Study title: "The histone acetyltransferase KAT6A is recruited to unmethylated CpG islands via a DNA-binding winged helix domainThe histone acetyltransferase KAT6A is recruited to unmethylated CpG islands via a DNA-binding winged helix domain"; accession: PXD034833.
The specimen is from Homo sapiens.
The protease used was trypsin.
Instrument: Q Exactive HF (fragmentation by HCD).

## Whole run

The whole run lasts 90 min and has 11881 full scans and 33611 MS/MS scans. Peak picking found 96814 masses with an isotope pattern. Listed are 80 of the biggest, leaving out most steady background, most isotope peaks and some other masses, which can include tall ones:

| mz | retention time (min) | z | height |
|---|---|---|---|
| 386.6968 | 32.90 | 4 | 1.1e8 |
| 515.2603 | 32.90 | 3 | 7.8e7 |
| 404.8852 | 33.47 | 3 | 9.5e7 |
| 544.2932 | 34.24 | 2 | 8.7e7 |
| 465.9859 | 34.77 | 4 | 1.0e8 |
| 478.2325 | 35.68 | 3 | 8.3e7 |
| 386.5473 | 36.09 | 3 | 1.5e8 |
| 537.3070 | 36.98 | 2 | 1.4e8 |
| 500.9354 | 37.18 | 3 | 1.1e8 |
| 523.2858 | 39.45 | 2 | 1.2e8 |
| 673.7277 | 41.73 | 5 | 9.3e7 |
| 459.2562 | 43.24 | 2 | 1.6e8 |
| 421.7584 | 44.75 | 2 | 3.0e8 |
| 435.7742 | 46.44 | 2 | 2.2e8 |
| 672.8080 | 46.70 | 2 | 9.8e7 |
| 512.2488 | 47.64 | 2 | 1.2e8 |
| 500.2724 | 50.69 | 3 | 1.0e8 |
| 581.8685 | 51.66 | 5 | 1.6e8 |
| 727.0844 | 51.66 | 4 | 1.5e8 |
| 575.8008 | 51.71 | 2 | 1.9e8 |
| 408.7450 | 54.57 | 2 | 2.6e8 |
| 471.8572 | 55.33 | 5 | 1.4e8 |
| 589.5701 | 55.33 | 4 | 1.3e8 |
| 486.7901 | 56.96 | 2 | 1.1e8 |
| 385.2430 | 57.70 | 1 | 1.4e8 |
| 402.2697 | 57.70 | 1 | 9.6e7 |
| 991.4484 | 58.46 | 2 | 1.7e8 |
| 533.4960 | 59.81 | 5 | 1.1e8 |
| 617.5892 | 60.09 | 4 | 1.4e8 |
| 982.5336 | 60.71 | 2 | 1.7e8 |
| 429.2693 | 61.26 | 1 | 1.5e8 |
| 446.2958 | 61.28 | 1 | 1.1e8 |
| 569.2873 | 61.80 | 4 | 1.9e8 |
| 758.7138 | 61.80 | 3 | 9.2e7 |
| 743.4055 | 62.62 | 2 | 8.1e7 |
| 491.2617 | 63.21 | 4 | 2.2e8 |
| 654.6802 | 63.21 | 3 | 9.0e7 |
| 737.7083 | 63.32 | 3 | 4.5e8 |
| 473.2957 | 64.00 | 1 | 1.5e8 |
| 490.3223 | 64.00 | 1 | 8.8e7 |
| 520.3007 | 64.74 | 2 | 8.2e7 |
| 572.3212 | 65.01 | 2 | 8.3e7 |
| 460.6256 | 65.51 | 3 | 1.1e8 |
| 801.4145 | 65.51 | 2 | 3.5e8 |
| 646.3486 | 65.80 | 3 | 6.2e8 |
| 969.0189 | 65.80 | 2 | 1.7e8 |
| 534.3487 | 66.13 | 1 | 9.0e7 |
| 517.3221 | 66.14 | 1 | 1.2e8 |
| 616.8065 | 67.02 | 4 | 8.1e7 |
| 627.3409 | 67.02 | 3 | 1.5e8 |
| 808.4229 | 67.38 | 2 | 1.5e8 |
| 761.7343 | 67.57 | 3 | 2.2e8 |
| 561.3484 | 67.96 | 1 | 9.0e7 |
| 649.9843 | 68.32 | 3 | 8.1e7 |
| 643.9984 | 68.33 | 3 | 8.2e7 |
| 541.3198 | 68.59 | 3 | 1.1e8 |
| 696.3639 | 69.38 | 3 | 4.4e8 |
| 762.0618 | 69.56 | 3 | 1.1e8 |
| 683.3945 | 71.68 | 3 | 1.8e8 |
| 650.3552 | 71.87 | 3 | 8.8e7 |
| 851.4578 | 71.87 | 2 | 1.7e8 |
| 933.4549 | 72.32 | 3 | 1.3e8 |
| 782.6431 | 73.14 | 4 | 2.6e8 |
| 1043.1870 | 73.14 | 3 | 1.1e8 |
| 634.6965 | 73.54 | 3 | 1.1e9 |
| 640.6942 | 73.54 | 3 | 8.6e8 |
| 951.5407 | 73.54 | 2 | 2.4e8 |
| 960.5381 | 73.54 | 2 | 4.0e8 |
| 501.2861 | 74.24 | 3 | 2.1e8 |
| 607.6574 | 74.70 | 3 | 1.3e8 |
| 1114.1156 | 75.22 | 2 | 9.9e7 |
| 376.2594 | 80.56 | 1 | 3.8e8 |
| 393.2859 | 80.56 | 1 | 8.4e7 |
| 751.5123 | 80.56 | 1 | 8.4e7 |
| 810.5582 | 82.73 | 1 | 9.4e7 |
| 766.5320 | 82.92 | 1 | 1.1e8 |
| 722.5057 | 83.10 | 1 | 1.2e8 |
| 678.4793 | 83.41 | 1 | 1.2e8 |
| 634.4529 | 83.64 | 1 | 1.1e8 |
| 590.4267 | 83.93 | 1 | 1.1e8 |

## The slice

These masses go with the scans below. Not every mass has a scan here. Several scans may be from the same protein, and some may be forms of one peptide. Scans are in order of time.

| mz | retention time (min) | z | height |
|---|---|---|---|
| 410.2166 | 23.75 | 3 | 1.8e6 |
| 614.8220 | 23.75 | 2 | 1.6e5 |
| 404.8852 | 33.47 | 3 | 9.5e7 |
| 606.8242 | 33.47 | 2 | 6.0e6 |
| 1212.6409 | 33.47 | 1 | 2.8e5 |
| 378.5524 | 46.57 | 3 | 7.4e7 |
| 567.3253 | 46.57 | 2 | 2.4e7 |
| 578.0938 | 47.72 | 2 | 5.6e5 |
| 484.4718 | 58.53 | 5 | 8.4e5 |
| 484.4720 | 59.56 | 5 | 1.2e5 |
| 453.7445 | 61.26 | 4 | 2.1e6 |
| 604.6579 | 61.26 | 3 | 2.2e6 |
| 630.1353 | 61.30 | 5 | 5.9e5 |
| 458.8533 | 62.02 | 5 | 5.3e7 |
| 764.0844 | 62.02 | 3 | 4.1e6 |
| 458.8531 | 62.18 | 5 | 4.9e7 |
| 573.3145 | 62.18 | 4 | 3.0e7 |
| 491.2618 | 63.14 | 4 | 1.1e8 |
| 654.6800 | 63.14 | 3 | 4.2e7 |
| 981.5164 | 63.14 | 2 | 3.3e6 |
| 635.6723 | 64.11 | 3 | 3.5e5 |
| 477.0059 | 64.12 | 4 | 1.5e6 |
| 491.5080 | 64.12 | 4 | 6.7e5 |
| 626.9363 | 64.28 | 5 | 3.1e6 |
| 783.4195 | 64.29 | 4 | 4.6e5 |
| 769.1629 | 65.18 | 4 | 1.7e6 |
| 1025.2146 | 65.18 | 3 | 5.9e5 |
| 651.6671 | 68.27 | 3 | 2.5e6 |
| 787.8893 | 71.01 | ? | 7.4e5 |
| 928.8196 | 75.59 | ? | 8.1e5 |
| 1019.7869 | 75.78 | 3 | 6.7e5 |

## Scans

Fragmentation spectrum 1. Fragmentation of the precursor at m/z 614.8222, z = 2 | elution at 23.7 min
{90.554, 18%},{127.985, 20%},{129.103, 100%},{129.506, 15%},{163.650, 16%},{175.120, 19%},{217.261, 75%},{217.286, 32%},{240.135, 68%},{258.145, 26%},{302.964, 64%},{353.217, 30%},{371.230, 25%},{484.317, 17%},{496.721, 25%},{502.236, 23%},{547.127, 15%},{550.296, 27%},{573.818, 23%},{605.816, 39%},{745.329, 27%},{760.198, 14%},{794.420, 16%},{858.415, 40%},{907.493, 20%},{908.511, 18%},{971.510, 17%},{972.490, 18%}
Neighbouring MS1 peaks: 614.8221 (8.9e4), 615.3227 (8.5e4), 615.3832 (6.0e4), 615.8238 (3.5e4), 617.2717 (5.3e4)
Proposed sequence: EKLIQDHM[Oxidation]AK - 0.99
Protein: Histone acetyltransferase KAT6A (KAT6A, Q92794)
Interpreted peaks:
* 129.103 = y1-H2O
* 240.135 = b2-H2O
* 258.145 = b2
* 353.217 = b3-H2O
* 371.230 = b3
* 484.317 = b4
* 502.236 = y4
* 550.296 = y9++
* 605.816 = precursor-H2O++
* 745.329 = y6
* 794.420 = y7-CH4SO
* 858.415 = y7
* 971.510 = y8

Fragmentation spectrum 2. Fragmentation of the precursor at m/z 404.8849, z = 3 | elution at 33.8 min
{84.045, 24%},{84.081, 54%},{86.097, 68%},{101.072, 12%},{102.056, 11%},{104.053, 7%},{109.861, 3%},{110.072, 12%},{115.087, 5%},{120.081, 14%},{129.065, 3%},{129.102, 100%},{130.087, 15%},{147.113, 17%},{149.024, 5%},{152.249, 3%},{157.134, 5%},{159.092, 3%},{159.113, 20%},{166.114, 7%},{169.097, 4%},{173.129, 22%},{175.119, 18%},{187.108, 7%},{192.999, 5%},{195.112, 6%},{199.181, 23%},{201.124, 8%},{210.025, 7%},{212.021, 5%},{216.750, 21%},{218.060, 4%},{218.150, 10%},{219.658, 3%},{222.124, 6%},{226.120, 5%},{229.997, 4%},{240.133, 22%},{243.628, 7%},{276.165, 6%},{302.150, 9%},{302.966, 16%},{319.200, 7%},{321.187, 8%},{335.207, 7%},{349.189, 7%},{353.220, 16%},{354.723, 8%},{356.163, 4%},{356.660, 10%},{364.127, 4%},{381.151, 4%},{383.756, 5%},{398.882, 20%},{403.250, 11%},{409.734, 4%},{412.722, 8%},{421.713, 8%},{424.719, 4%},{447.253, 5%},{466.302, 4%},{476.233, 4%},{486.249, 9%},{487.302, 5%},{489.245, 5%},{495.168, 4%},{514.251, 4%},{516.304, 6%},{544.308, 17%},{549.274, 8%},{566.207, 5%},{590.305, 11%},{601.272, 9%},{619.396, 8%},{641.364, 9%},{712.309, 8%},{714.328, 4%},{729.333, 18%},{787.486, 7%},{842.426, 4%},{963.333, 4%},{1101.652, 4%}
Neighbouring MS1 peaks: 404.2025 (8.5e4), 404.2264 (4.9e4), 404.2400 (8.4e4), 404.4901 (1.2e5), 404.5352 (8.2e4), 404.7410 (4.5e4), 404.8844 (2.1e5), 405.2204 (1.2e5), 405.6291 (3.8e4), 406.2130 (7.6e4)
Against scan 1, this peptide measures about 16.00 Da lighter. Shifted by that mass: that scan's y4 to 486.249, y6 to 729.333, y7 to 842.426.
Proposed sequence: EKLIQDHMAK - 0.99
Protein: Histone acetyltransferase KAT6A (KAT6A, Q92794)
Interpreted peaks:
* 84.045 = imm E-H2O
* 84.081 = imm K-NH3
* 86.097 = imm L/I
* 101.072 = imm Q
* 102.056 = a1
* 104.053 = imm M
* 110.072 = imm H
* 129.102 = y1-H2O
* 130.087 = y1-NH3
* 147.113 = y1
* 201.124 = y2-NH3
* 218.150 = y2
* 240.133 = b2-H2O
* 243.628 = y4++
* 349.189 = y3
* 353.220 = b3-H2O
* 356.163 = y6-H2O++
* 356.660 = y6-NH3++
* 381.151 = QDH internal
* 398.882 = precursor-H2O+++
* 421.713 = y7++
* 466.302 = b4-H2O
* 486.249 = y4
* 489.245 = b8-H2O++
* 601.272 = y5
* 712.309 = y6-NH3
* 729.333 = y6
* 842.426 = y7

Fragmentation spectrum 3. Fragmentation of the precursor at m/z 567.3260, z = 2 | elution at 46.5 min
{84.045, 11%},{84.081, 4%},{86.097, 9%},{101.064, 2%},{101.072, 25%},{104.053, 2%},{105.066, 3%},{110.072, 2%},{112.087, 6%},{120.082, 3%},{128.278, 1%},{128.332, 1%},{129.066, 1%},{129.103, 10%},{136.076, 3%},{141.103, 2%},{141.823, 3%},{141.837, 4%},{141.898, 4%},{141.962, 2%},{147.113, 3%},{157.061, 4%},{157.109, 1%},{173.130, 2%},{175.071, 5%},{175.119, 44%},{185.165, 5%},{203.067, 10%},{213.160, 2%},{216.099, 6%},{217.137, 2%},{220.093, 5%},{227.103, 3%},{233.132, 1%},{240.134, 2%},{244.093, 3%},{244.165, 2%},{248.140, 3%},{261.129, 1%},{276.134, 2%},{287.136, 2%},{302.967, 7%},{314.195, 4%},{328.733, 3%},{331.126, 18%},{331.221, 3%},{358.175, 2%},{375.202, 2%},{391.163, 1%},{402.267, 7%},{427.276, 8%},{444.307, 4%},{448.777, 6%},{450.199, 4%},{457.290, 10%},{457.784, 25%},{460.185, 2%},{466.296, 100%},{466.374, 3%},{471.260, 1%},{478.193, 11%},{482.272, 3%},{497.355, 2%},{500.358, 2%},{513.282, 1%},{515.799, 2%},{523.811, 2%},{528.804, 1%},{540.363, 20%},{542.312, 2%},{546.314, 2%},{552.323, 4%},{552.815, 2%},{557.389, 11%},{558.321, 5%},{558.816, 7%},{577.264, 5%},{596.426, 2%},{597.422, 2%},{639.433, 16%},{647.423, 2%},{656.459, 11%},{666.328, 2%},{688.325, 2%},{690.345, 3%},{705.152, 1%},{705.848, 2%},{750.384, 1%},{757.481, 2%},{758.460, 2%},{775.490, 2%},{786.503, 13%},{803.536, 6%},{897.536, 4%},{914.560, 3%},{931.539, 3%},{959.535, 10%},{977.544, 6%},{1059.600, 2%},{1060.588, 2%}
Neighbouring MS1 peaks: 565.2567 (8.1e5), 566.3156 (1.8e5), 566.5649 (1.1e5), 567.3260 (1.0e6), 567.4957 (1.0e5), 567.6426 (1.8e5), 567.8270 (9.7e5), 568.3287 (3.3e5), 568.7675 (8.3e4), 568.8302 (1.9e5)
Proposed sequence: SDQFVIIRR - 0.99
Protein: Histone acetyltransferase KAT6A (KAT6A, Q92794)
Interpreted peaks:
* 84.045 = imm Q-NH3
* 86.097 = imm L/I
* 101.072 = imm Q
* 112.087 = imm R-NH3
* 120.082 = imm F
* 157.109 = y1-H2O
* 175.071 = a2
* 175.119 = y1
* 185.165 = VI-CO internal
* 203.067 = b2
* 213.160 = VI internal
* 216.099 = DQ-CO internal
* 244.093 = DQ internal
* 248.140 = QF-CO internal
* 276.134 = QF internal
* 314.195 = y2-NH3
* 328.733 = y5++
* 331.126 = b3
* 331.221 = y2
* 375.202 = QFV internal
* 391.163 = DQF internal
* 402.267 = y6++
* 427.276 = y3-NH3
* 444.307 = y3
* 450.199 = a4
* 457.784 = y7-NH3++
* 460.185 = b4-H2O
* 466.296 = y7++
* 471.260 = b8-H2O++
* 478.193 = b4
* 523.811 = y8++
* 540.363 = y4-NH3
* 557.389 = y4
* 558.321 = precursor-H2O++
* 558.816 = precursor-NH3++
* 577.264 = b5
* 639.433 = y5-NH3
* 656.459 = y5
* 690.345 = b6
* 786.503 = y6-NH3
* 914.560 = y7-NH3
* 931.539 = a8
* 959.535 = b8

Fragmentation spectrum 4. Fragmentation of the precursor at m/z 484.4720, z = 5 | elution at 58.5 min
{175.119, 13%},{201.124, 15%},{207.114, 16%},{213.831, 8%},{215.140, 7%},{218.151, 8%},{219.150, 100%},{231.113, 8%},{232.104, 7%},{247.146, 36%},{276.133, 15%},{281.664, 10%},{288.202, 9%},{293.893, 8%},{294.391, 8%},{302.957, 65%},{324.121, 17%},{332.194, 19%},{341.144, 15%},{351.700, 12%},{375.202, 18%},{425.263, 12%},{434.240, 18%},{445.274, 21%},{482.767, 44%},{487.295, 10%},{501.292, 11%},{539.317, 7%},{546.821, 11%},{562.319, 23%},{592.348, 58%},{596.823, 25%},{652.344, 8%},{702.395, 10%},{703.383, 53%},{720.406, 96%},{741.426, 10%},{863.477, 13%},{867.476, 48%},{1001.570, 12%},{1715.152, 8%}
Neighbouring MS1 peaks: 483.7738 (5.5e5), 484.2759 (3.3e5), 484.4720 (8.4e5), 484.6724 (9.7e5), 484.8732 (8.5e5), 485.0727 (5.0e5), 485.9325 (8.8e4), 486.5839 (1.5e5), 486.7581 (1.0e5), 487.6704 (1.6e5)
Proposed sequence: KLSKLTGIC[Carbamidomethyl]PQDITSTLHHLR - 0.90
Protein: Histone acetyltransferase KAT6A (KAT6A, Q92794)
Interpreted peaks:
* 175.119 = y1
* 281.664 = y4++
* 288.202 = y2
* 341.144 = PQD internal
* 425.263 = y3
* 482.767 = y8++
* 501.292 = b9++
* 539.317 = y9++
* 562.319 = y4
* 596.823 = y10++
* 652.344 = y11-NH3++
* 863.477 = y7
* 1001.570 = b9
Probable co-eluting peptide: VFQFLNAK, 2+, precursor 483.77. Ions: y2 218.151, b2 247.146, y3 332.194, b3 375.202, y4 445.274, y6 720.406

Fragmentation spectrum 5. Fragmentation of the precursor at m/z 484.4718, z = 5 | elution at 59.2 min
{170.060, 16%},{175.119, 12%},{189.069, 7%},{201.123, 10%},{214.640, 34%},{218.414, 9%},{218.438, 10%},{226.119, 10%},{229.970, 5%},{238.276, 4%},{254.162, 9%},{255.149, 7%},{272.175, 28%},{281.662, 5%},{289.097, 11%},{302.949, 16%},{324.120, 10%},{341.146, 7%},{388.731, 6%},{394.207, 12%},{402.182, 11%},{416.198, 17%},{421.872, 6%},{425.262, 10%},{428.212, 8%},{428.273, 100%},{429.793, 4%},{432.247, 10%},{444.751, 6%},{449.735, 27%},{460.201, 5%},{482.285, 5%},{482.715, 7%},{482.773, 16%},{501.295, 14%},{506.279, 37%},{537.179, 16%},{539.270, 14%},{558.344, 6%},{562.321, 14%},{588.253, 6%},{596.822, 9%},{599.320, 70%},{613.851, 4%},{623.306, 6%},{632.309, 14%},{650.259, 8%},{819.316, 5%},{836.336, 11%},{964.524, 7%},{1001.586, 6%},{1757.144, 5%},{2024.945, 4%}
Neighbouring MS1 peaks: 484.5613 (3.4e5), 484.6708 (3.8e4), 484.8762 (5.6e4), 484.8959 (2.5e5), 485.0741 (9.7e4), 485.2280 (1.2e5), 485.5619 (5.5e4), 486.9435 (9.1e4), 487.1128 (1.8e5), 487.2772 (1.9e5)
Same precursor as scan 4. The peaks in common include that scan's b9, b9++, y1, y3, y4, y4++, y8++ and y10++.
Proposed sequence: KLSKLTGIC[Carbamidomethyl]PQDITSTLHHLR - 0.90
Protein: Histone acetyltransferase KAT6A (KAT6A, Q92794)
Interpreted peaks:
* 175.119 = y1
* 281.662 = y4++
* 388.731 = y6++
* 425.262 = y3
* 432.247 = y7++
* 482.773 = y8++
* 501.295 = b9++
* 562.321 = y4
* 596.822 = y10++
* 613.851 = b11++
* 964.524 = y8
* 1001.586 = b9

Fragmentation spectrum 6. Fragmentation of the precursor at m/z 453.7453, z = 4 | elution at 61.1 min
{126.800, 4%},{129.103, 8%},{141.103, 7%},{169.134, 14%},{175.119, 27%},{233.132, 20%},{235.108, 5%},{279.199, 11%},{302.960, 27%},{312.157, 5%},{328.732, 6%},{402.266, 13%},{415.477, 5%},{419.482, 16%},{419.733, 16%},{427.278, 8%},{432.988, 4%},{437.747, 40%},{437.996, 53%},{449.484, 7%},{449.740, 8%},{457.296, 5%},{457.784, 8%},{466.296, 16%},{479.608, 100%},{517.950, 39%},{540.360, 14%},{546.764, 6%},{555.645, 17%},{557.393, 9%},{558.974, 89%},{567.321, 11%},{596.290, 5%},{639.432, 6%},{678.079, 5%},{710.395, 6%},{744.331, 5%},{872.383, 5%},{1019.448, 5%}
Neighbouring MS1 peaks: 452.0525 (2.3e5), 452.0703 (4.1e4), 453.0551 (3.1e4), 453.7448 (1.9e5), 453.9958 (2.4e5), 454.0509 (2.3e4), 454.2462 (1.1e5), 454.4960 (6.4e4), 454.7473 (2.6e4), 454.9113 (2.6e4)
Against scan 3, this peptide measures about 678.31 Da heavier. The peaks in common include scan 3's y1, y4, y5++, y6++ and y7++.
Proposed sequence: M[Oxidation]LDFRSDQFVIIRR - 0.99
Protein: Histone acetyltransferase KAT6A (KAT6A, Q92794)
Interpreted peaks:
* 175.119 = y1
* 233.132 = a2
* 279.199 = y4++
* 312.157 = b3-CH4SO
* 328.732 = y5++
* 402.266 = y6++
* 427.278 = y3-NH3
* 437.747 = precursor-CH4SO++++
* 437.996 = precursor-CH4SO++++ 13C
* 449.484 = precursor-NH3++++
* 449.740 = precursor-NH3++++ 13C
* 457.784 = y7-NH3++
* 466.296 = y7++
* 479.608 = y11+++
* 517.950 = y12+++
* 540.360 = y4-NH3
* 555.645 = y13+++
* 557.393 = y4
* 567.321 = y9++
* 639.432 = y5-NH3
* 710.395 = y11-NH3++

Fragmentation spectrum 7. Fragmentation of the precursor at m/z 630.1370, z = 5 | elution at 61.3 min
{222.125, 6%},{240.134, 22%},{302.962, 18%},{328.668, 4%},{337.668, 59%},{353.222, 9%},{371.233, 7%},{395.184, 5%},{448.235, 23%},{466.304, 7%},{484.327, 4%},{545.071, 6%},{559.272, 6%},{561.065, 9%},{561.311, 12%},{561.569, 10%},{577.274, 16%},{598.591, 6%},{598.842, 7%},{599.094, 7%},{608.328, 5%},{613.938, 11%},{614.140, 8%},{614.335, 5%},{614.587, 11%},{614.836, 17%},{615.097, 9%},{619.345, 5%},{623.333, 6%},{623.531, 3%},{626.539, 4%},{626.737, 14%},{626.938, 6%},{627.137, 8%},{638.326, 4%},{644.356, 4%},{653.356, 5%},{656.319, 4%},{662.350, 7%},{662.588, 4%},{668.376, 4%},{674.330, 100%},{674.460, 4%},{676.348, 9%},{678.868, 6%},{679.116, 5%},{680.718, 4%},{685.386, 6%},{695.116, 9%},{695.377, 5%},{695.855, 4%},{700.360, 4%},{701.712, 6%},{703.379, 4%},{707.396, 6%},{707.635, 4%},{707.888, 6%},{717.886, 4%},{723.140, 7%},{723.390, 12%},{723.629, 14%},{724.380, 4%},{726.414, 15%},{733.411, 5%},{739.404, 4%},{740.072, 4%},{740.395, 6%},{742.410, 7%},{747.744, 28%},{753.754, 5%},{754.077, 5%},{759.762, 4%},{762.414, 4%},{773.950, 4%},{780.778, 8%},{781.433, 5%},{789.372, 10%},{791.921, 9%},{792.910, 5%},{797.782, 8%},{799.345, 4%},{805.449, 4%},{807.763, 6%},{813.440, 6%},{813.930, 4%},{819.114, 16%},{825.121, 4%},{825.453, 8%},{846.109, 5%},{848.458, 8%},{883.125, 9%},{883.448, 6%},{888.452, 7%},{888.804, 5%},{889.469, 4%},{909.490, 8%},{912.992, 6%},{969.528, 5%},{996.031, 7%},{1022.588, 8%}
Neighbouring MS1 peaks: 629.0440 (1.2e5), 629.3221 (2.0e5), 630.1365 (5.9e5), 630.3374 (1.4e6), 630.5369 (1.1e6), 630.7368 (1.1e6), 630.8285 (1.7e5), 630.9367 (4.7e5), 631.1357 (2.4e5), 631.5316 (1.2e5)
Proposed sequence: EKLIQDHM[Oxidation]AKLQLNLRPVDVDPEC[Carbamidomethyl]LR - 0.90
Protein: Histone acetyltransferase KAT6A (KAT6A, Q92794)
Interpreted peaks:
* 240.134 = b2-H2O
* 328.668 = y5-H2O++
* 337.668 = y5++
* 353.222 = b3-H2O
* 371.233 = b3
* 395.184 = y6++
* 448.235 = y3
* 466.304 = b4-H2O
* 559.272 = y4-H2O
* 577.274 = y4
* 626.539 = precursor-H2O^5
* 626.737 = precursor-NH3^5
* 626.938 = precursor-NH3^5 13C
* 627.137 = precursor-NH3^5 13C2
* 653.356 = b11-H2O++
* 656.319 = y5-H2O
* 662.350 = b11++
* 674.330 = y5
* 717.886 = b12-NH3++
* 753.754 = b19+++
* 789.372 = y6
* 825.121 = b21+++
* 825.453 = b21+++ 13C
* 848.458 = y14++
* 888.452 = y22+++

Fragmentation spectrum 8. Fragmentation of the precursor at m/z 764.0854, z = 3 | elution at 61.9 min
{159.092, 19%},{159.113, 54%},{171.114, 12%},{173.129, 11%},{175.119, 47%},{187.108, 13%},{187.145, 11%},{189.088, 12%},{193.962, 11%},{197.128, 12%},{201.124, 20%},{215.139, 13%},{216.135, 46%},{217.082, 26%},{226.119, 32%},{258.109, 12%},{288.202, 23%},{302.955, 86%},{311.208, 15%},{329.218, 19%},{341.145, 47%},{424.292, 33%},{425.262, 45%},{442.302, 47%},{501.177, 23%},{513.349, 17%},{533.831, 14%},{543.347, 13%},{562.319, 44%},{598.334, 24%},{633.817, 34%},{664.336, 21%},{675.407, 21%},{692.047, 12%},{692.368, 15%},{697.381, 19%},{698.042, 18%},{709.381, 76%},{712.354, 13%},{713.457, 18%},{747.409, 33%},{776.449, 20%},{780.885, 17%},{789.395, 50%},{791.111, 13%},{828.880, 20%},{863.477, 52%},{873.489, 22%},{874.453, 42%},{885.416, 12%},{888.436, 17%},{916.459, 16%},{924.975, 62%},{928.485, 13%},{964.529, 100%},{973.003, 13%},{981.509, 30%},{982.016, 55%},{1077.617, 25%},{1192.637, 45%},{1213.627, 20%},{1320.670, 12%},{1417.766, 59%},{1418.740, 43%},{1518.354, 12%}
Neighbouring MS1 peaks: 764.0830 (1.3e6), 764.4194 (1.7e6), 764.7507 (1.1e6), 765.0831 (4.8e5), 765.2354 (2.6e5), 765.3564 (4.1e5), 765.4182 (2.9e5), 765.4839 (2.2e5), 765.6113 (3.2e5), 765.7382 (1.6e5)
Relative to scan 5, this peptide measures about 128.09 Da lighter. Recurring here: scan 5's y1, y3, y4 and y8. Shifted by that mass: scan 5's b9 to 873.489 (b8 here).
Proposed sequence: LSKLTGIC[Carbamidomethyl]PQDITSTLHHLR - 0.99
Protein: Histone acetyltransferase KAT6A (KAT6A, Q92794)
Interpreted peaks:
* 171.114 = GI internal
* 173.129 = a2
* 175.119 = y1
* 187.145 = LT-CO internal
* 189.088 = TS internal
* 197.128 = LT-H2O internal
* 201.124 = b2
* 215.139 = LT internal
* 216.135 = SK internal
* 226.119 = PQ internal
* 288.202 = y2
* 311.208 = b3-H2O
* 329.218 = b3
* 341.145 = PQD internal
* 424.292 = b4-H2O
* 425.262 = y3
* 442.302 = b4
* 501.177 = C[Carbamidomethyl]PQD internal
* 543.347 = b5
* 562.319 = y4
* 675.407 = y5
* 697.381 = y18+++
* 709.381 = y12++
* 713.457 = b7
* 776.449 = y6
* 780.885 = y13-NH3++
* 789.395 = y13++
* 863.477 = y7
* 873.489 = b8
* 874.453 = y15++
* 916.459 = y16-NH3++
* 924.975 = y16++
* 964.529 = y8
* 973.003 = y17-NH3++
* 981.509 = y17++
* 982.016 = y17++ 13C
* 1077.617 = y9
* 1192.637 = y10
* 1213.627 = b11
* 1417.766 = y12

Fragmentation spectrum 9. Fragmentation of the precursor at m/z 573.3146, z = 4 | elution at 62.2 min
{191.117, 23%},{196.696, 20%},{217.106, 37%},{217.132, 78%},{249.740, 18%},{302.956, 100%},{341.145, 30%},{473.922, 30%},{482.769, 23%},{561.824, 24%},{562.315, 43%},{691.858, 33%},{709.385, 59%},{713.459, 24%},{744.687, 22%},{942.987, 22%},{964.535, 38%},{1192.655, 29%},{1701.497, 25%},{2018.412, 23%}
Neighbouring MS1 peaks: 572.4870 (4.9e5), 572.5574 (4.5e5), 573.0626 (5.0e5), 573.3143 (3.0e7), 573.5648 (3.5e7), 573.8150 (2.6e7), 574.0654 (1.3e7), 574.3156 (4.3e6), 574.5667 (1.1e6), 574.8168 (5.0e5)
The same neutral mass as scan 8, at another charge and at about the same time. Recurring here: that scan's b7, y4, y8, y10 and y12++.
Proposed sequence: LSKLTGIC[Carbamidomethyl]PQDITSTLHHLR - 0.90
Protein: Histone acetyltransferase KAT6A (KAT6A, Q92794)
Interpreted peaks:
* 341.145 = PQD internal
* 482.769 = y8++
* 562.315 = y4
* 709.385 = y12++
* 713.459 = b7
* 964.535 = y8
* 1192.655 = y10

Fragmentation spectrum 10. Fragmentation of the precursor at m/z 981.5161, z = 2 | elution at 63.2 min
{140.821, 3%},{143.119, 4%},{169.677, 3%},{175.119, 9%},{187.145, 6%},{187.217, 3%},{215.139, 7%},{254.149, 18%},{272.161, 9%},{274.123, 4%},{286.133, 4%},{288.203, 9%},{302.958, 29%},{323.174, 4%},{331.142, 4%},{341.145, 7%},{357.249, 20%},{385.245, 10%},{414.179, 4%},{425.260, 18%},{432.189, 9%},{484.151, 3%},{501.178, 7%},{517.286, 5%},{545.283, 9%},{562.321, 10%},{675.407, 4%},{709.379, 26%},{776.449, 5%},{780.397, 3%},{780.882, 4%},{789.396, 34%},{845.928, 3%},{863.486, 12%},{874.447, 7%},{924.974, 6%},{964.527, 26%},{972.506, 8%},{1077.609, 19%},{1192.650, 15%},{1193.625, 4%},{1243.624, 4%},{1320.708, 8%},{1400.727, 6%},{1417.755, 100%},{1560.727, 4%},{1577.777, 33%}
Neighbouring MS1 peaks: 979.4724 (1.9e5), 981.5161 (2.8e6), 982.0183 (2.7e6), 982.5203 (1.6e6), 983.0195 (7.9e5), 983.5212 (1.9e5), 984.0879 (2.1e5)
Relative to scan 9, the neutral mass is about 328.21 Da lighter. Recurring here: scan 9's y4, y8, y10 and y12++. Shifted by that mass: scan 9's b7 to 385.245 (b4 here).
Proposed sequence: LTGIC[Carbamidomethyl]PQDITSTLHHLR - 0.99
Protein: Histone acetyltransferase KAT6A (KAT6A, Q92794)
Interpreted peaks:
* 175.119 = y1
* 187.145 = a2
* 215.139 = b2
* 254.149 = b3-H2O
* 272.161 = b3
* 274.123 = IC[Carbamidomethyl] internal
* 288.203 = y2
* 331.142 = GIC[Carbamidomethyl] internal
* 341.145 = PQD internal
* 357.249 = a4
* 385.245 = b4
* 425.260 = y3
* 432.189 = TGIC[Carbamidomethyl] internal
* 501.178 = C[Carbamidomethyl]PQD internal
* 545.283 = b5
* 562.321 = y4
* 675.407 = y5
* 709.379 = y12++
* 776.449 = y6
* 780.397 = y13-H2O++
* 780.882 = y13-NH3++
* 789.396 = y13++
* 845.928 = y14++
* 863.486 = y7
* 874.447 = y15++
* 924.974 = y16++
* 964.527 = y8
* 972.506 = precursor-H2O++
* 1077.609 = y9
* 1192.650 = y10
* 1320.708 = y11
* 1400.727 = b13
* 1417.755 = y12
* 1577.777 = y13

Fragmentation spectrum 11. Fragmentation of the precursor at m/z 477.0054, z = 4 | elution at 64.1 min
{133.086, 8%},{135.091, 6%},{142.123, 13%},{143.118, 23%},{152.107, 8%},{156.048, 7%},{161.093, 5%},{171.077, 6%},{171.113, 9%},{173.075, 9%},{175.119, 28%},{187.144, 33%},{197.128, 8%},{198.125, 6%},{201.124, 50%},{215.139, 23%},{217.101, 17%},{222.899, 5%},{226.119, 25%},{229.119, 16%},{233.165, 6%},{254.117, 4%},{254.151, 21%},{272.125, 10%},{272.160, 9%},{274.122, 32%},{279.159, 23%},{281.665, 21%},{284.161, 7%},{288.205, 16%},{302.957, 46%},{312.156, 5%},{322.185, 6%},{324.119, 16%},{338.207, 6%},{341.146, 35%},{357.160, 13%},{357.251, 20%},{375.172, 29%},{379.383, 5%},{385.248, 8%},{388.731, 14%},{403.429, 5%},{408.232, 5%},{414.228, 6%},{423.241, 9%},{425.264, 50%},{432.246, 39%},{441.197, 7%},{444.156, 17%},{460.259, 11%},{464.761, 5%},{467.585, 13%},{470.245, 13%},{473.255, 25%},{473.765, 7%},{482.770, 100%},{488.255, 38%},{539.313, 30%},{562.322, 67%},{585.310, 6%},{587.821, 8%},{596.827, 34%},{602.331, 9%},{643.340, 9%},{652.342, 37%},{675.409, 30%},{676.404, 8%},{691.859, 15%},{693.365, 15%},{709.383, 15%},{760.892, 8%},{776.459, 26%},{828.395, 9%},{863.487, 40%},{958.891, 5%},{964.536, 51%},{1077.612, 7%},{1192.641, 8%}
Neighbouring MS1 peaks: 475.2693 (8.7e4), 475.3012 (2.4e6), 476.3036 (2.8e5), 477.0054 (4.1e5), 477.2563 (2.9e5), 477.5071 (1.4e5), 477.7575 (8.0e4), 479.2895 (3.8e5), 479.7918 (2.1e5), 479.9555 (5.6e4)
Relative to scan 10, this peptide measures about 57.03 Da lighter. Shared peaks include that scan's y4, y5, y6, y7, y8, y9, y10 and y12++. Moved by the same mass, divided by the ion's charge: scan 10's b5 to 488.255, y13++ to 760.892.
Proposed sequence: LTGICPQDITSTLHHLR - 0.99
Protein: Histone acetyltransferase KAT6A (KAT6A, Q92794)
Interpreted peaks:
* 143.118 = GI-CO internal
* 171.113 = GI internal
* 175.119 = y1
* 187.144 = a2
* 197.128 = b2-H2O
* 198.125 = PQ-CO internal
* 201.124 = DI-CO internal
* 215.139 = b2
* 217.101 = IC internal
* 226.119 = PQ internal
* 229.119 = DI internal
* 254.151 = b3-H2O
* 272.160 = b3
* 274.122 = GIC internal
* 281.665 = y4++
* 288.205 = y2
* 322.185 = y8+++
* 338.207 = y5++
* 341.146 = PQD internal
* 357.251 = a4
* 375.172 = TGIC internal
* 385.248 = b4
* 388.731 = y6++
* 408.232 = y3-NH3
* 423.241 = y7-H2O++
* 425.264 = y3
* 432.246 = y7++
* 444.156 = CPQD internal
* 460.259 = a5
* 470.245 = b5-H2O
* 473.255 = y12+++
* 473.765 = y8-H2O++
* 482.770 = y8++
* 488.255 = b5
* 539.313 = y9++
* 562.322 = y4
* 585.310 = b6
* 587.821 = y10-H2O++
* 596.827 = y10++
* 652.342 = y11-NH3++
* 675.409 = y5
* 709.383 = y12++
* 760.892 = y13++
* 776.459 = y6
* 828.395 = b8
* 863.487 = y7
* 964.536 = y8
* 1077.612 = y9
* 1192.641 = y10

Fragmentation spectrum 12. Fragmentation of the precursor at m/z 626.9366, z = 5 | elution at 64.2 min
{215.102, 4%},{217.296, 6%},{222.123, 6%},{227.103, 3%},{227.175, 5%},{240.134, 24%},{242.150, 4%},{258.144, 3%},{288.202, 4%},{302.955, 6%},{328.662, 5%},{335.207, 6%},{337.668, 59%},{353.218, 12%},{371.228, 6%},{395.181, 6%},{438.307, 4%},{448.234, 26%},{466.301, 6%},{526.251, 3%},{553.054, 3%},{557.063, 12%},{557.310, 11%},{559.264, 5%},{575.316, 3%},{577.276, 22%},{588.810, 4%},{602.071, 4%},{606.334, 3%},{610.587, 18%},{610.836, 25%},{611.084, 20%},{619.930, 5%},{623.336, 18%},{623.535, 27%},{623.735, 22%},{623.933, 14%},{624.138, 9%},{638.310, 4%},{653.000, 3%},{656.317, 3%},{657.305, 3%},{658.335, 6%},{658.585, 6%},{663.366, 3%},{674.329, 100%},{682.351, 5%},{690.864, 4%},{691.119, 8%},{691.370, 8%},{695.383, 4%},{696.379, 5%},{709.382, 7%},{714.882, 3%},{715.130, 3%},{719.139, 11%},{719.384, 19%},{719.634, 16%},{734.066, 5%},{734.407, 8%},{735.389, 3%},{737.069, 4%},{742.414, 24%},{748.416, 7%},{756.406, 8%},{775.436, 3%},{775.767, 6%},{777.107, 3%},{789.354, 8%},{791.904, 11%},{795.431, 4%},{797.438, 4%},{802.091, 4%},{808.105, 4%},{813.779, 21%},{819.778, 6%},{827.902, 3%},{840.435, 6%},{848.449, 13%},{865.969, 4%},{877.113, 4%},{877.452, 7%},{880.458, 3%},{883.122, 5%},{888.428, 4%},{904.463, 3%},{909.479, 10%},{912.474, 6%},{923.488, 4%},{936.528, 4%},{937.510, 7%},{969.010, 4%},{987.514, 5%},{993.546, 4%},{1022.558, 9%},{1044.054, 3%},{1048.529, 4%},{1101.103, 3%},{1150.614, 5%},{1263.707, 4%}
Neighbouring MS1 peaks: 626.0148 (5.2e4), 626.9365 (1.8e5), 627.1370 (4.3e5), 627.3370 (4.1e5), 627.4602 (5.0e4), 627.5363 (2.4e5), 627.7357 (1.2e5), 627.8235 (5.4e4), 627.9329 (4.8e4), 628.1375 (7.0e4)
Compared with scan 7, this peptide measures about 16.00 Da lighter. Recurring here: scan 7's b3, y3, y4, y5, y5++, y6, y6++ and y14++. Shifted by that mass, divided by the ion's charge: that scan's b19+++ to 748.416, b21+++ to 819.778, y22+++ to 883.122.
Proposed sequence: EKLIQDHMAKLQLNLRPVDVDPEC[Carbamidomethyl]LR - 0.99
Protein: Histone acetyltransferase KAT6A (KAT6A, Q92794)
Interpreted peaks:
* 215.102 = VD internal
* 227.103 = PE internal
* 227.175 = LI internal
* 240.134 = b2-H2O
* 242.150 = IQ internal
* 258.144 = b2
* 288.202 = y2
* 328.662 = y5-H2O++
* 337.668 = y5++
* 353.218 = b3-H2O
* 371.228 = b3
* 395.181 = y6++
* 448.234 = y3
* 466.301 = b4-H2O
* 526.251 = PVDVD internal
* 559.264 = y4-H2O
* 577.276 = y4
* 588.810 = b10-H2O++
* 623.336 = precursor-H2O^5
* 623.535 = precursor-NH3^5
* 623.735 = precursor-NH3^5 13C
* 623.933 = precursor-NH3^5 13C2
* 624.138 = precursor-NH3^5 13C3
* 656.317 = y5-H2O
* 657.305 = y5-NH3
* 674.329 = y5
* 709.382 = b6-H2O
* 748.416 = b19+++
* 756.406 = y19+++
* 789.354 = y6
* 791.904 = y13++
* 802.091 = y20+++
* 819.778 = b21+++
* 840.435 = y21+++
* 848.449 = y14++
* 883.122 = y22+++
* 888.428 = y7
* 912.474 = y15++
* 969.010 = y16++
* 1048.529 = b9-H2O

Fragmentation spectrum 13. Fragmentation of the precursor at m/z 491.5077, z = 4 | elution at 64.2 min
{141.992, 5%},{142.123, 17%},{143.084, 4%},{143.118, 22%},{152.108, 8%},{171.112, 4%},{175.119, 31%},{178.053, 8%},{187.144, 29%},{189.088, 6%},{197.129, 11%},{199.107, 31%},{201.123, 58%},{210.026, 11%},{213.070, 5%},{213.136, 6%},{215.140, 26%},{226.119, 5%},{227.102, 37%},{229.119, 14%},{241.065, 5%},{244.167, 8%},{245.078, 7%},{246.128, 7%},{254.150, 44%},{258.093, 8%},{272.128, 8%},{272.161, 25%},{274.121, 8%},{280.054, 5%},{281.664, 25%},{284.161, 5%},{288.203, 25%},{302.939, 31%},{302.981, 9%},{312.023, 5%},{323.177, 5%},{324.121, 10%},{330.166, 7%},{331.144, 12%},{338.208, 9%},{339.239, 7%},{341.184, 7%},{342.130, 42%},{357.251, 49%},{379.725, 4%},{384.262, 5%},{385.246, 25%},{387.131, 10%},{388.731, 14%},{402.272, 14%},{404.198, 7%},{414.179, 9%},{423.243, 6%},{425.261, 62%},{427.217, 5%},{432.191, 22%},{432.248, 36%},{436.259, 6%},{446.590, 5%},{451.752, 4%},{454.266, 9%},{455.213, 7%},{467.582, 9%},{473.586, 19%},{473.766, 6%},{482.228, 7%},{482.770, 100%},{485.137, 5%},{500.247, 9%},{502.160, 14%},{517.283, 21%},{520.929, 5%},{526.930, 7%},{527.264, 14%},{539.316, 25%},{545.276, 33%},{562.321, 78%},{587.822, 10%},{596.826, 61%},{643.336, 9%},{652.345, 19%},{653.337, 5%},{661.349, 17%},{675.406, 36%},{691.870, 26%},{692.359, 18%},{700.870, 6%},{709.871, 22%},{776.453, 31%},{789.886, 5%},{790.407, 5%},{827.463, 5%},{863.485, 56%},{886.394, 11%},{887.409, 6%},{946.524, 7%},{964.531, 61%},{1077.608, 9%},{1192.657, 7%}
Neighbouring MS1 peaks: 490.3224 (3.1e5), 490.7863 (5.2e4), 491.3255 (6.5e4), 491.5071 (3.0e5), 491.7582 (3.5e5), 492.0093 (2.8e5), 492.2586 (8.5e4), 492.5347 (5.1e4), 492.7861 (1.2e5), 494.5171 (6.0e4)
Compared with scan 10, this peptide measures about 0.98 Da heavier. The peaks in common include scan 10's y3, y4, y5, y6, y7, y8, y9 and y10. Moved by the same mass, divided by the ion's charge: scan 10's y12++ to 709.871, y13++ to 789.886.
Proposed sequence: LTGIC[Carbamidomethyl]PQ[Deamidated]DITSTLHHLR - 0.99
Protein: Histone acetyltransferase KAT6A (KAT6A, Q92794)
Interpreted peaks:
* 143.118 = GI-CO internal
* 171.112 = GI internal
* 175.119 = y1
* 187.144 = a2
* 189.088 = TS internal
* 197.129 = b2-H2O
* 199.107 = PQ[Deamidated]-CO internal
* 201.123 = DI-CO internal
* 213.136 = y3++
* 215.140 = b2
* 227.102 = PQ[Deamidated] internal
* 229.119 = DI internal
* 244.167 = a3
* 245.078 = Q[Deamidated]D internal
* 246.128 = IC[Carbamidomethyl]-CO internal
* 254.150 = b3-H2O
* 258.093 = C[Carbamidomethyl]P internal
* 272.161 = b3
* 274.121 = IC[Carbamidomethyl] internal
* 281.664 = y4++
* 288.203 = y2
* 330.166 = DIT internal
* 331.144 = GIC[Carbamidomethyl] internal
* 338.208 = y5++
* 342.130 = PQ[Deamidated]D internal
* 357.251 = a4
* 379.725 = y6-H2O++
* 385.246 = b4
* 387.131 = C[Carbamidomethyl]PQ[Deamidated] internal
* 388.731 = y6++
* 423.243 = y7-H2O++
* 425.261 = y3
* 432.191 = TGIC[Carbamidomethyl] internal
* 432.248 = y7++
* 455.213 = PQ[Deamidated]DI internal
* 473.586 = y12+++
* 473.766 = y8-H2O++
* 482.770 = y8++
* 502.160 = C[Carbamidomethyl]PQ[Deamidated]D internal
* 517.283 = a5
* 526.930 = y13+++
* 527.264 = b5-H2O
* 539.316 = y9++
* 545.276 = b5
* 562.321 = y4
* 587.822 = y10-H2O++
* 596.826 = y10++
* 652.345 = y11-H2O++
* 661.349 = y11++
* 675.406 = y5
* 700.870 = y12-H2O++
* 709.871 = y12++
* 776.453 = y6
* 789.886 = y13++
* 863.485 = y7
* 886.394 = b8
* 946.524 = y8-H2O
* 964.531 = y8
* 1077.608 = y9
* 1192.657 = y10

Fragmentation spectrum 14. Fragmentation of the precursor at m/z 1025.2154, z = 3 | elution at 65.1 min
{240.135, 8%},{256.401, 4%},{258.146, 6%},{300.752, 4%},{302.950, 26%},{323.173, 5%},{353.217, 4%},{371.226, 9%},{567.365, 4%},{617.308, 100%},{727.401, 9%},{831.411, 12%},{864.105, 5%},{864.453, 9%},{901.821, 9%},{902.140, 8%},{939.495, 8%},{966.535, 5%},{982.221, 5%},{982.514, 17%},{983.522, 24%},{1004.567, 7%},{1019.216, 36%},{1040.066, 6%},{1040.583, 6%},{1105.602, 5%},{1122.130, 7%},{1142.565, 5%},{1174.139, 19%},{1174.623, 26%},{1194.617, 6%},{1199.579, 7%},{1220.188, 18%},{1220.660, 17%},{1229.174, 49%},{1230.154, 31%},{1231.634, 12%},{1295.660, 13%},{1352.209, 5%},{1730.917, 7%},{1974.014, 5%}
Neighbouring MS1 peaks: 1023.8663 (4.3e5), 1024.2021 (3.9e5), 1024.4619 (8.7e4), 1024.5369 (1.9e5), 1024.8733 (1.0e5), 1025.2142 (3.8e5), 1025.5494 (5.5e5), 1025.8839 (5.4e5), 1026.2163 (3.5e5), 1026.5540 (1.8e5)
Relative to scan 12, this peptide measures about 57.02 Da lighter. The peaks in common include that scan's b2 and b3. Shifted by that mass: scan 12's y5 to 617.308, y7 to 831.411.
Proposed sequence: EKLIQDHMAKLQLNLRPVDVDPECLR - 0.90
Protein: Histone acetyltransferase KAT6A (KAT6A, Q92794)
Interpreted peaks:
* 240.135 = b2-H2O
* 258.146 = b2
* 353.217 = b3-H2O
* 371.226 = b3
* 617.308 = y5
* 727.401 = b6
* 831.411 = y7
* 864.453 = b7
* 966.535 = b16++
* 1004.567 = y17++
* 1019.216 = precursor-H2O+++
* 1040.066 = y18++
* 1105.602 = y19++
* 1122.130 = b19++
* 1142.565 = y10
* 1174.139 = y20++
* 1194.617 = b10
* 1220.660 = b21-NH3++
* 1229.174 = b21++
* 1231.634 = y21++
* 1295.660 = y22++
* 1352.209 = y23++

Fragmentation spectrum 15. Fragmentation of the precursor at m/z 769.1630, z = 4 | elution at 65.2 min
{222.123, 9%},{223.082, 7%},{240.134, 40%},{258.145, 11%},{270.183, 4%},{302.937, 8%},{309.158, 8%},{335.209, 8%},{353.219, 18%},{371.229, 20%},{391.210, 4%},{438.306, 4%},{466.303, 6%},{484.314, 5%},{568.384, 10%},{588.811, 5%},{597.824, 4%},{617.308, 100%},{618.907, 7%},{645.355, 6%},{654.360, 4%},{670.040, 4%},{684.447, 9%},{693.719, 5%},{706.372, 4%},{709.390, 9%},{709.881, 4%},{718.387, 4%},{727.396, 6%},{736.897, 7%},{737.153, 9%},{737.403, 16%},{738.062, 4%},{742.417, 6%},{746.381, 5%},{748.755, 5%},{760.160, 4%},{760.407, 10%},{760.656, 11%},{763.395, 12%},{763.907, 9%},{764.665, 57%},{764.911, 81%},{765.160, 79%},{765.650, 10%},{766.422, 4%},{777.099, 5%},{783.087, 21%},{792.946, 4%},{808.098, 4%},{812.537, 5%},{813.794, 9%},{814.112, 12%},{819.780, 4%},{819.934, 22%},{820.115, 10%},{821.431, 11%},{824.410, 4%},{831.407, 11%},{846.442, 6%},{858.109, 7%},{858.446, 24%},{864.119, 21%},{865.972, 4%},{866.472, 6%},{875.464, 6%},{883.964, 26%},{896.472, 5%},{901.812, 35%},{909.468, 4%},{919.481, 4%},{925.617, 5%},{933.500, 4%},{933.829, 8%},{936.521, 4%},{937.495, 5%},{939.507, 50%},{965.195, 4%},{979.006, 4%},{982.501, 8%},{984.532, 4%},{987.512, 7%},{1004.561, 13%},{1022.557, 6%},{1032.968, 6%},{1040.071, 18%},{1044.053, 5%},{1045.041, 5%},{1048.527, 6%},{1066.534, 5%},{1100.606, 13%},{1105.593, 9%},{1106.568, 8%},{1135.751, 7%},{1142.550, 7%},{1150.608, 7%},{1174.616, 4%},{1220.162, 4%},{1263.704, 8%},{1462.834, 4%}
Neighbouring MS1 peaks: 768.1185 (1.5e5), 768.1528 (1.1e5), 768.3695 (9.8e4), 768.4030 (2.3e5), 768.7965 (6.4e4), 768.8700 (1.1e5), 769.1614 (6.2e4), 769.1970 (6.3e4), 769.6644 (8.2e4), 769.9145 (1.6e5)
The same neutral mass as scan 14, at another charge and at about the same time. The peaks in common include that scan's b3, b6, y5, y7, y10, y17++, y18++ and y19++.
Proposed sequence: EKLIQDHMAKLQLNLRPVDVDPECLR - 0.99
Protein: Histone acetyltransferase KAT6A (KAT6A, Q92794)
Interpreted peaks:
* 240.134 = b2-H2O
* 258.145 = b2
* 309.158 = y5++
* 353.219 = b3-H2O
* 371.229 = b3
* 391.210 = y3
* 466.303 = b4-H2O
* 484.314 = b4
* 588.811 = b10-H2O++
* 597.824 = b10++
* 617.308 = y5
* 645.355 = b11-H2O++
* 654.360 = b11++
* 670.040 = y17+++
* 693.719 = y18+++
* 706.372 = y12++
* 709.390 = b6-H2O
* 709.881 = b12-NH3++
* 718.387 = b12++
* 727.396 = b6
* 737.403 = y19+++
* 763.395 = y13++
* 764.665 = precursor-H2O++++
* 764.911 = precursor-NH3++++
* 765.160 = precursor-NH3++++ 13C
* 766.422 = b13-NH3++
* 783.087 = y20+++
* 819.780 = b21+++
* 819.934 = y14++
* 820.115 = b21+++ 13C
* 821.431 = y21+++
* 831.407 = y7
* 846.442 = b7-H2O
* 864.119 = y22+++
* 875.464 = y15-NH3++
* 883.964 = y15++
* 901.812 = y23+++
* 939.507 = y24+++
* 1004.561 = y17++
* 1040.071 = y18++
* 1048.527 = b9-H2O
* 1066.534 = b9
* 1105.593 = y19++
* 1142.550 = y10
* 1220.162 = b21-H2O++

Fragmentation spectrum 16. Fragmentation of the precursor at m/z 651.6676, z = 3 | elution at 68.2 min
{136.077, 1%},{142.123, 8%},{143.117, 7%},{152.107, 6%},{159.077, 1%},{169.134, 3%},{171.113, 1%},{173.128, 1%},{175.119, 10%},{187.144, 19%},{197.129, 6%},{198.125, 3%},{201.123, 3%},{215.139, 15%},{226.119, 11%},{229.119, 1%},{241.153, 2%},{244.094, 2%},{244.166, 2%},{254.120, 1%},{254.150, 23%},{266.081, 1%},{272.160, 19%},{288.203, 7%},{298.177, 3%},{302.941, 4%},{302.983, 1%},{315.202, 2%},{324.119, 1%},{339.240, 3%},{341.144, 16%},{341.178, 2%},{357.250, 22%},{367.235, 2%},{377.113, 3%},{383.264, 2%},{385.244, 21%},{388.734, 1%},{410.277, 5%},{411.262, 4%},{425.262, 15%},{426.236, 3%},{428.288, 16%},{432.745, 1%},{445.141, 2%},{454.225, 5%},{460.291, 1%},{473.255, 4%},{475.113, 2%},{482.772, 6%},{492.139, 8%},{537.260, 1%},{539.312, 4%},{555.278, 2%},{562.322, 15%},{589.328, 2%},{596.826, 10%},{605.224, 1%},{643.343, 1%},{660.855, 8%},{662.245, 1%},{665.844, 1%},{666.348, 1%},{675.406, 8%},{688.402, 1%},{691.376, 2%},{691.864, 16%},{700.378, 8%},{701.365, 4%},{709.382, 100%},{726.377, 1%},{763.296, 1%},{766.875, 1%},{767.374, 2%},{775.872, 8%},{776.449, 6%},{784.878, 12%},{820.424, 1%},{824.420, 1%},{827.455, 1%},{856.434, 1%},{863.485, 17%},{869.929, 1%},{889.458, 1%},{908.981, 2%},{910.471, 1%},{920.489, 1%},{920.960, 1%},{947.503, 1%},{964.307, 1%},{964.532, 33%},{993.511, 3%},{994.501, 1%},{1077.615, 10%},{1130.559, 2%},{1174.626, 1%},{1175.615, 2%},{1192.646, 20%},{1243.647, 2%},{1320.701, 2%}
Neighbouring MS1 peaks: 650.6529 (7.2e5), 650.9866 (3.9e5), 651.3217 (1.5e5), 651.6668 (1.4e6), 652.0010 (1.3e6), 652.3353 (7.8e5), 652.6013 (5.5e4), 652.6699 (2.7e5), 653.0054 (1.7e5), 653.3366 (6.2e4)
Compared with scan 10, the neutral mass is about 9.04 Da lighter. Recurring here: that scan's y5, y6, y7, y8, y9, y10, y11 and y12++. Shifted by that mass, divided by the ion's charge: that scan's y13++ to 784.878, y15++ to 869.929.
Proposed sequence: LTGIC[Trioxidation]PQDITSTLHHLR - 0.90
Protein: Histone acetyltransferase KAT6A (KAT6A, Q92794)
Interpreted peaks:
* 143.117 = GI-CO internal
* 159.077 = TG internal
* 171.113 = GI internal
* 175.119 = y1
* 187.144 = a2
* 197.129 = b2-H2O
* 198.125 = PQ-CO internal
* 201.123 = DI-CO internal
* 215.139 = b2
* 226.119 = PQ internal
* 229.119 = DI internal
* 244.094 = QD internal
* 244.166 = a3
* 254.150 = b3-H2O
* 272.160 = b3
* 288.203 = y2
* 341.144 = PQD internal
* 357.250 = a4
* 367.235 = b4-H2O
* 377.113 = C[Trioxidation]PQ internal
* 385.244 = b4
* 388.734 = y6++
* 425.262 = y3
* 482.772 = y8++
* 492.139 = C[Trioxidation]PQD internal
* 539.312 = y9++
* 555.278 = PQDIT internal
* 562.322 = y4
* 596.826 = y10++
* 660.855 = y11++
* 675.406 = y5
* 700.378 = y12-H2O++
* 709.382 = y12++
* 775.872 = y13-H2O++
* 776.449 = y6
* 784.878 = y13++
* 863.485 = y7
* 869.929 = y15++
* 947.503 = y8-NH3
* 964.532 = y8
* 1077.615 = y9
* 1174.626 = y10-H2O
* 1175.615 = y10-NH3
* 1192.646 = y10
* 1320.701 = y11

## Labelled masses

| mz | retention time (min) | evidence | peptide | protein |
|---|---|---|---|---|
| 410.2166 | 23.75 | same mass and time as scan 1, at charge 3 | EKLIQDHM[Oxidation]AK | KAT6A |
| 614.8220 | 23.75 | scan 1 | EKLIQDHM[Oxidation]AK | KAT6A |
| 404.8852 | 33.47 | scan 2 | EKLIQDHMAK | KAT6A |
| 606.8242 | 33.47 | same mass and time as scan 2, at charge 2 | EKLIQDHMAK | KAT6A |
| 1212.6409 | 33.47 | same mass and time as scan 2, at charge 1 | EKLIQDHMAK | KAT6A |
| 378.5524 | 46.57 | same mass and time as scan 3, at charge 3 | SDQFVIIRR | KAT6A |
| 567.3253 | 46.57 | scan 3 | SDQFVIIRR | KAT6A |
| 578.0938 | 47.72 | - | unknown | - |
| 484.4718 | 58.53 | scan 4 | KLSKLTGIC[Carbamidomethyl]PQDITSTLHHLR | KAT6A |
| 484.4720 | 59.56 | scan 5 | KLSKLTGIC[Carbamidomethyl]PQDITSTLHHLR | KAT6A |
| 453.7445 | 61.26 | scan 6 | M[Oxidation]LDFRSDQFVIIRR | KAT6A |
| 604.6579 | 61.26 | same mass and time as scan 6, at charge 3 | M[Oxidation]LDFRSDQFVIIRR | KAT6A |
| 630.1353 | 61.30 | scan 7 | EKLIQDHM[Oxidation]AKLQLNLRPVDVDPEC[Carbamidomethyl]LR | KAT6A |
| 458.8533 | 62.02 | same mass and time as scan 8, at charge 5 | LSKLTGIC[Carbamidomethyl]PQDITSTLHHLR | KAT6A |
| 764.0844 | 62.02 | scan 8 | LSKLTGIC[Carbamidomethyl]PQDITSTLHHLR | KAT6A |
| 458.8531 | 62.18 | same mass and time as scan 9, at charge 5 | LSKLTGIC[Carbamidomethyl]PQDITSTLHHLR | KAT6A |
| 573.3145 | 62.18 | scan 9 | LSKLTGIC[Carbamidomethyl]PQDITSTLHHLR | KAT6A |
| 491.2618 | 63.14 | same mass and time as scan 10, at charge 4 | LTGIC[Carbamidomethyl]PQDITSTLHHLR | KAT6A |
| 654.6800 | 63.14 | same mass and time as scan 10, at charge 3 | LTGIC[Carbamidomethyl]PQDITSTLHHLR | KAT6A |
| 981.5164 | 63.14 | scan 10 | LTGIC[Carbamidomethyl]PQDITSTLHHLR | KAT6A |
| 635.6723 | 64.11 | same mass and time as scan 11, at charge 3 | LTGICPQDITSTLHHLR | KAT6A |
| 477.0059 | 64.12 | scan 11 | LTGICPQDITSTLHHLR | KAT6A |
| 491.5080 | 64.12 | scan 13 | LTGIC[Carbamidomethyl]PQ[Deamidated]DITSTLHHLR | KAT6A |
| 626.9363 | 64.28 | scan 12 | EKLIQDHMAKLQLNLRPVDVDPEC[Carbamidomethyl]LR | KAT6A |
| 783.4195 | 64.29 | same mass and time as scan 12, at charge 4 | EKLIQDHMAKLQLNLRPVDVDPEC[Carbamidomethyl]LR | KAT6A |
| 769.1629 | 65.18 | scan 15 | EKLIQDHMAKLQLNLRPVDVDPECLR | KAT6A |
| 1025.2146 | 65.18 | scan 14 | EKLIQDHMAKLQLNLRPVDVDPECLR | KAT6A |
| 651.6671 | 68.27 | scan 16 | LTGIC[Trioxidation]PQDITSTLHHLR | KAT6A |
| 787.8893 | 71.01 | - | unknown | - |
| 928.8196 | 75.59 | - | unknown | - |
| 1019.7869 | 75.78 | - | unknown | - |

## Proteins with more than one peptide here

- Scans 1, 2, 3, 4, 5, 6, 7, 8, 9, 10, 11, 12, 13, 14, 15 and 16: 7 peptides of Histone acetyltransferase KAT6A (KAT6A, Q92794). These scans cover residues 715-775 of its 2004 residues.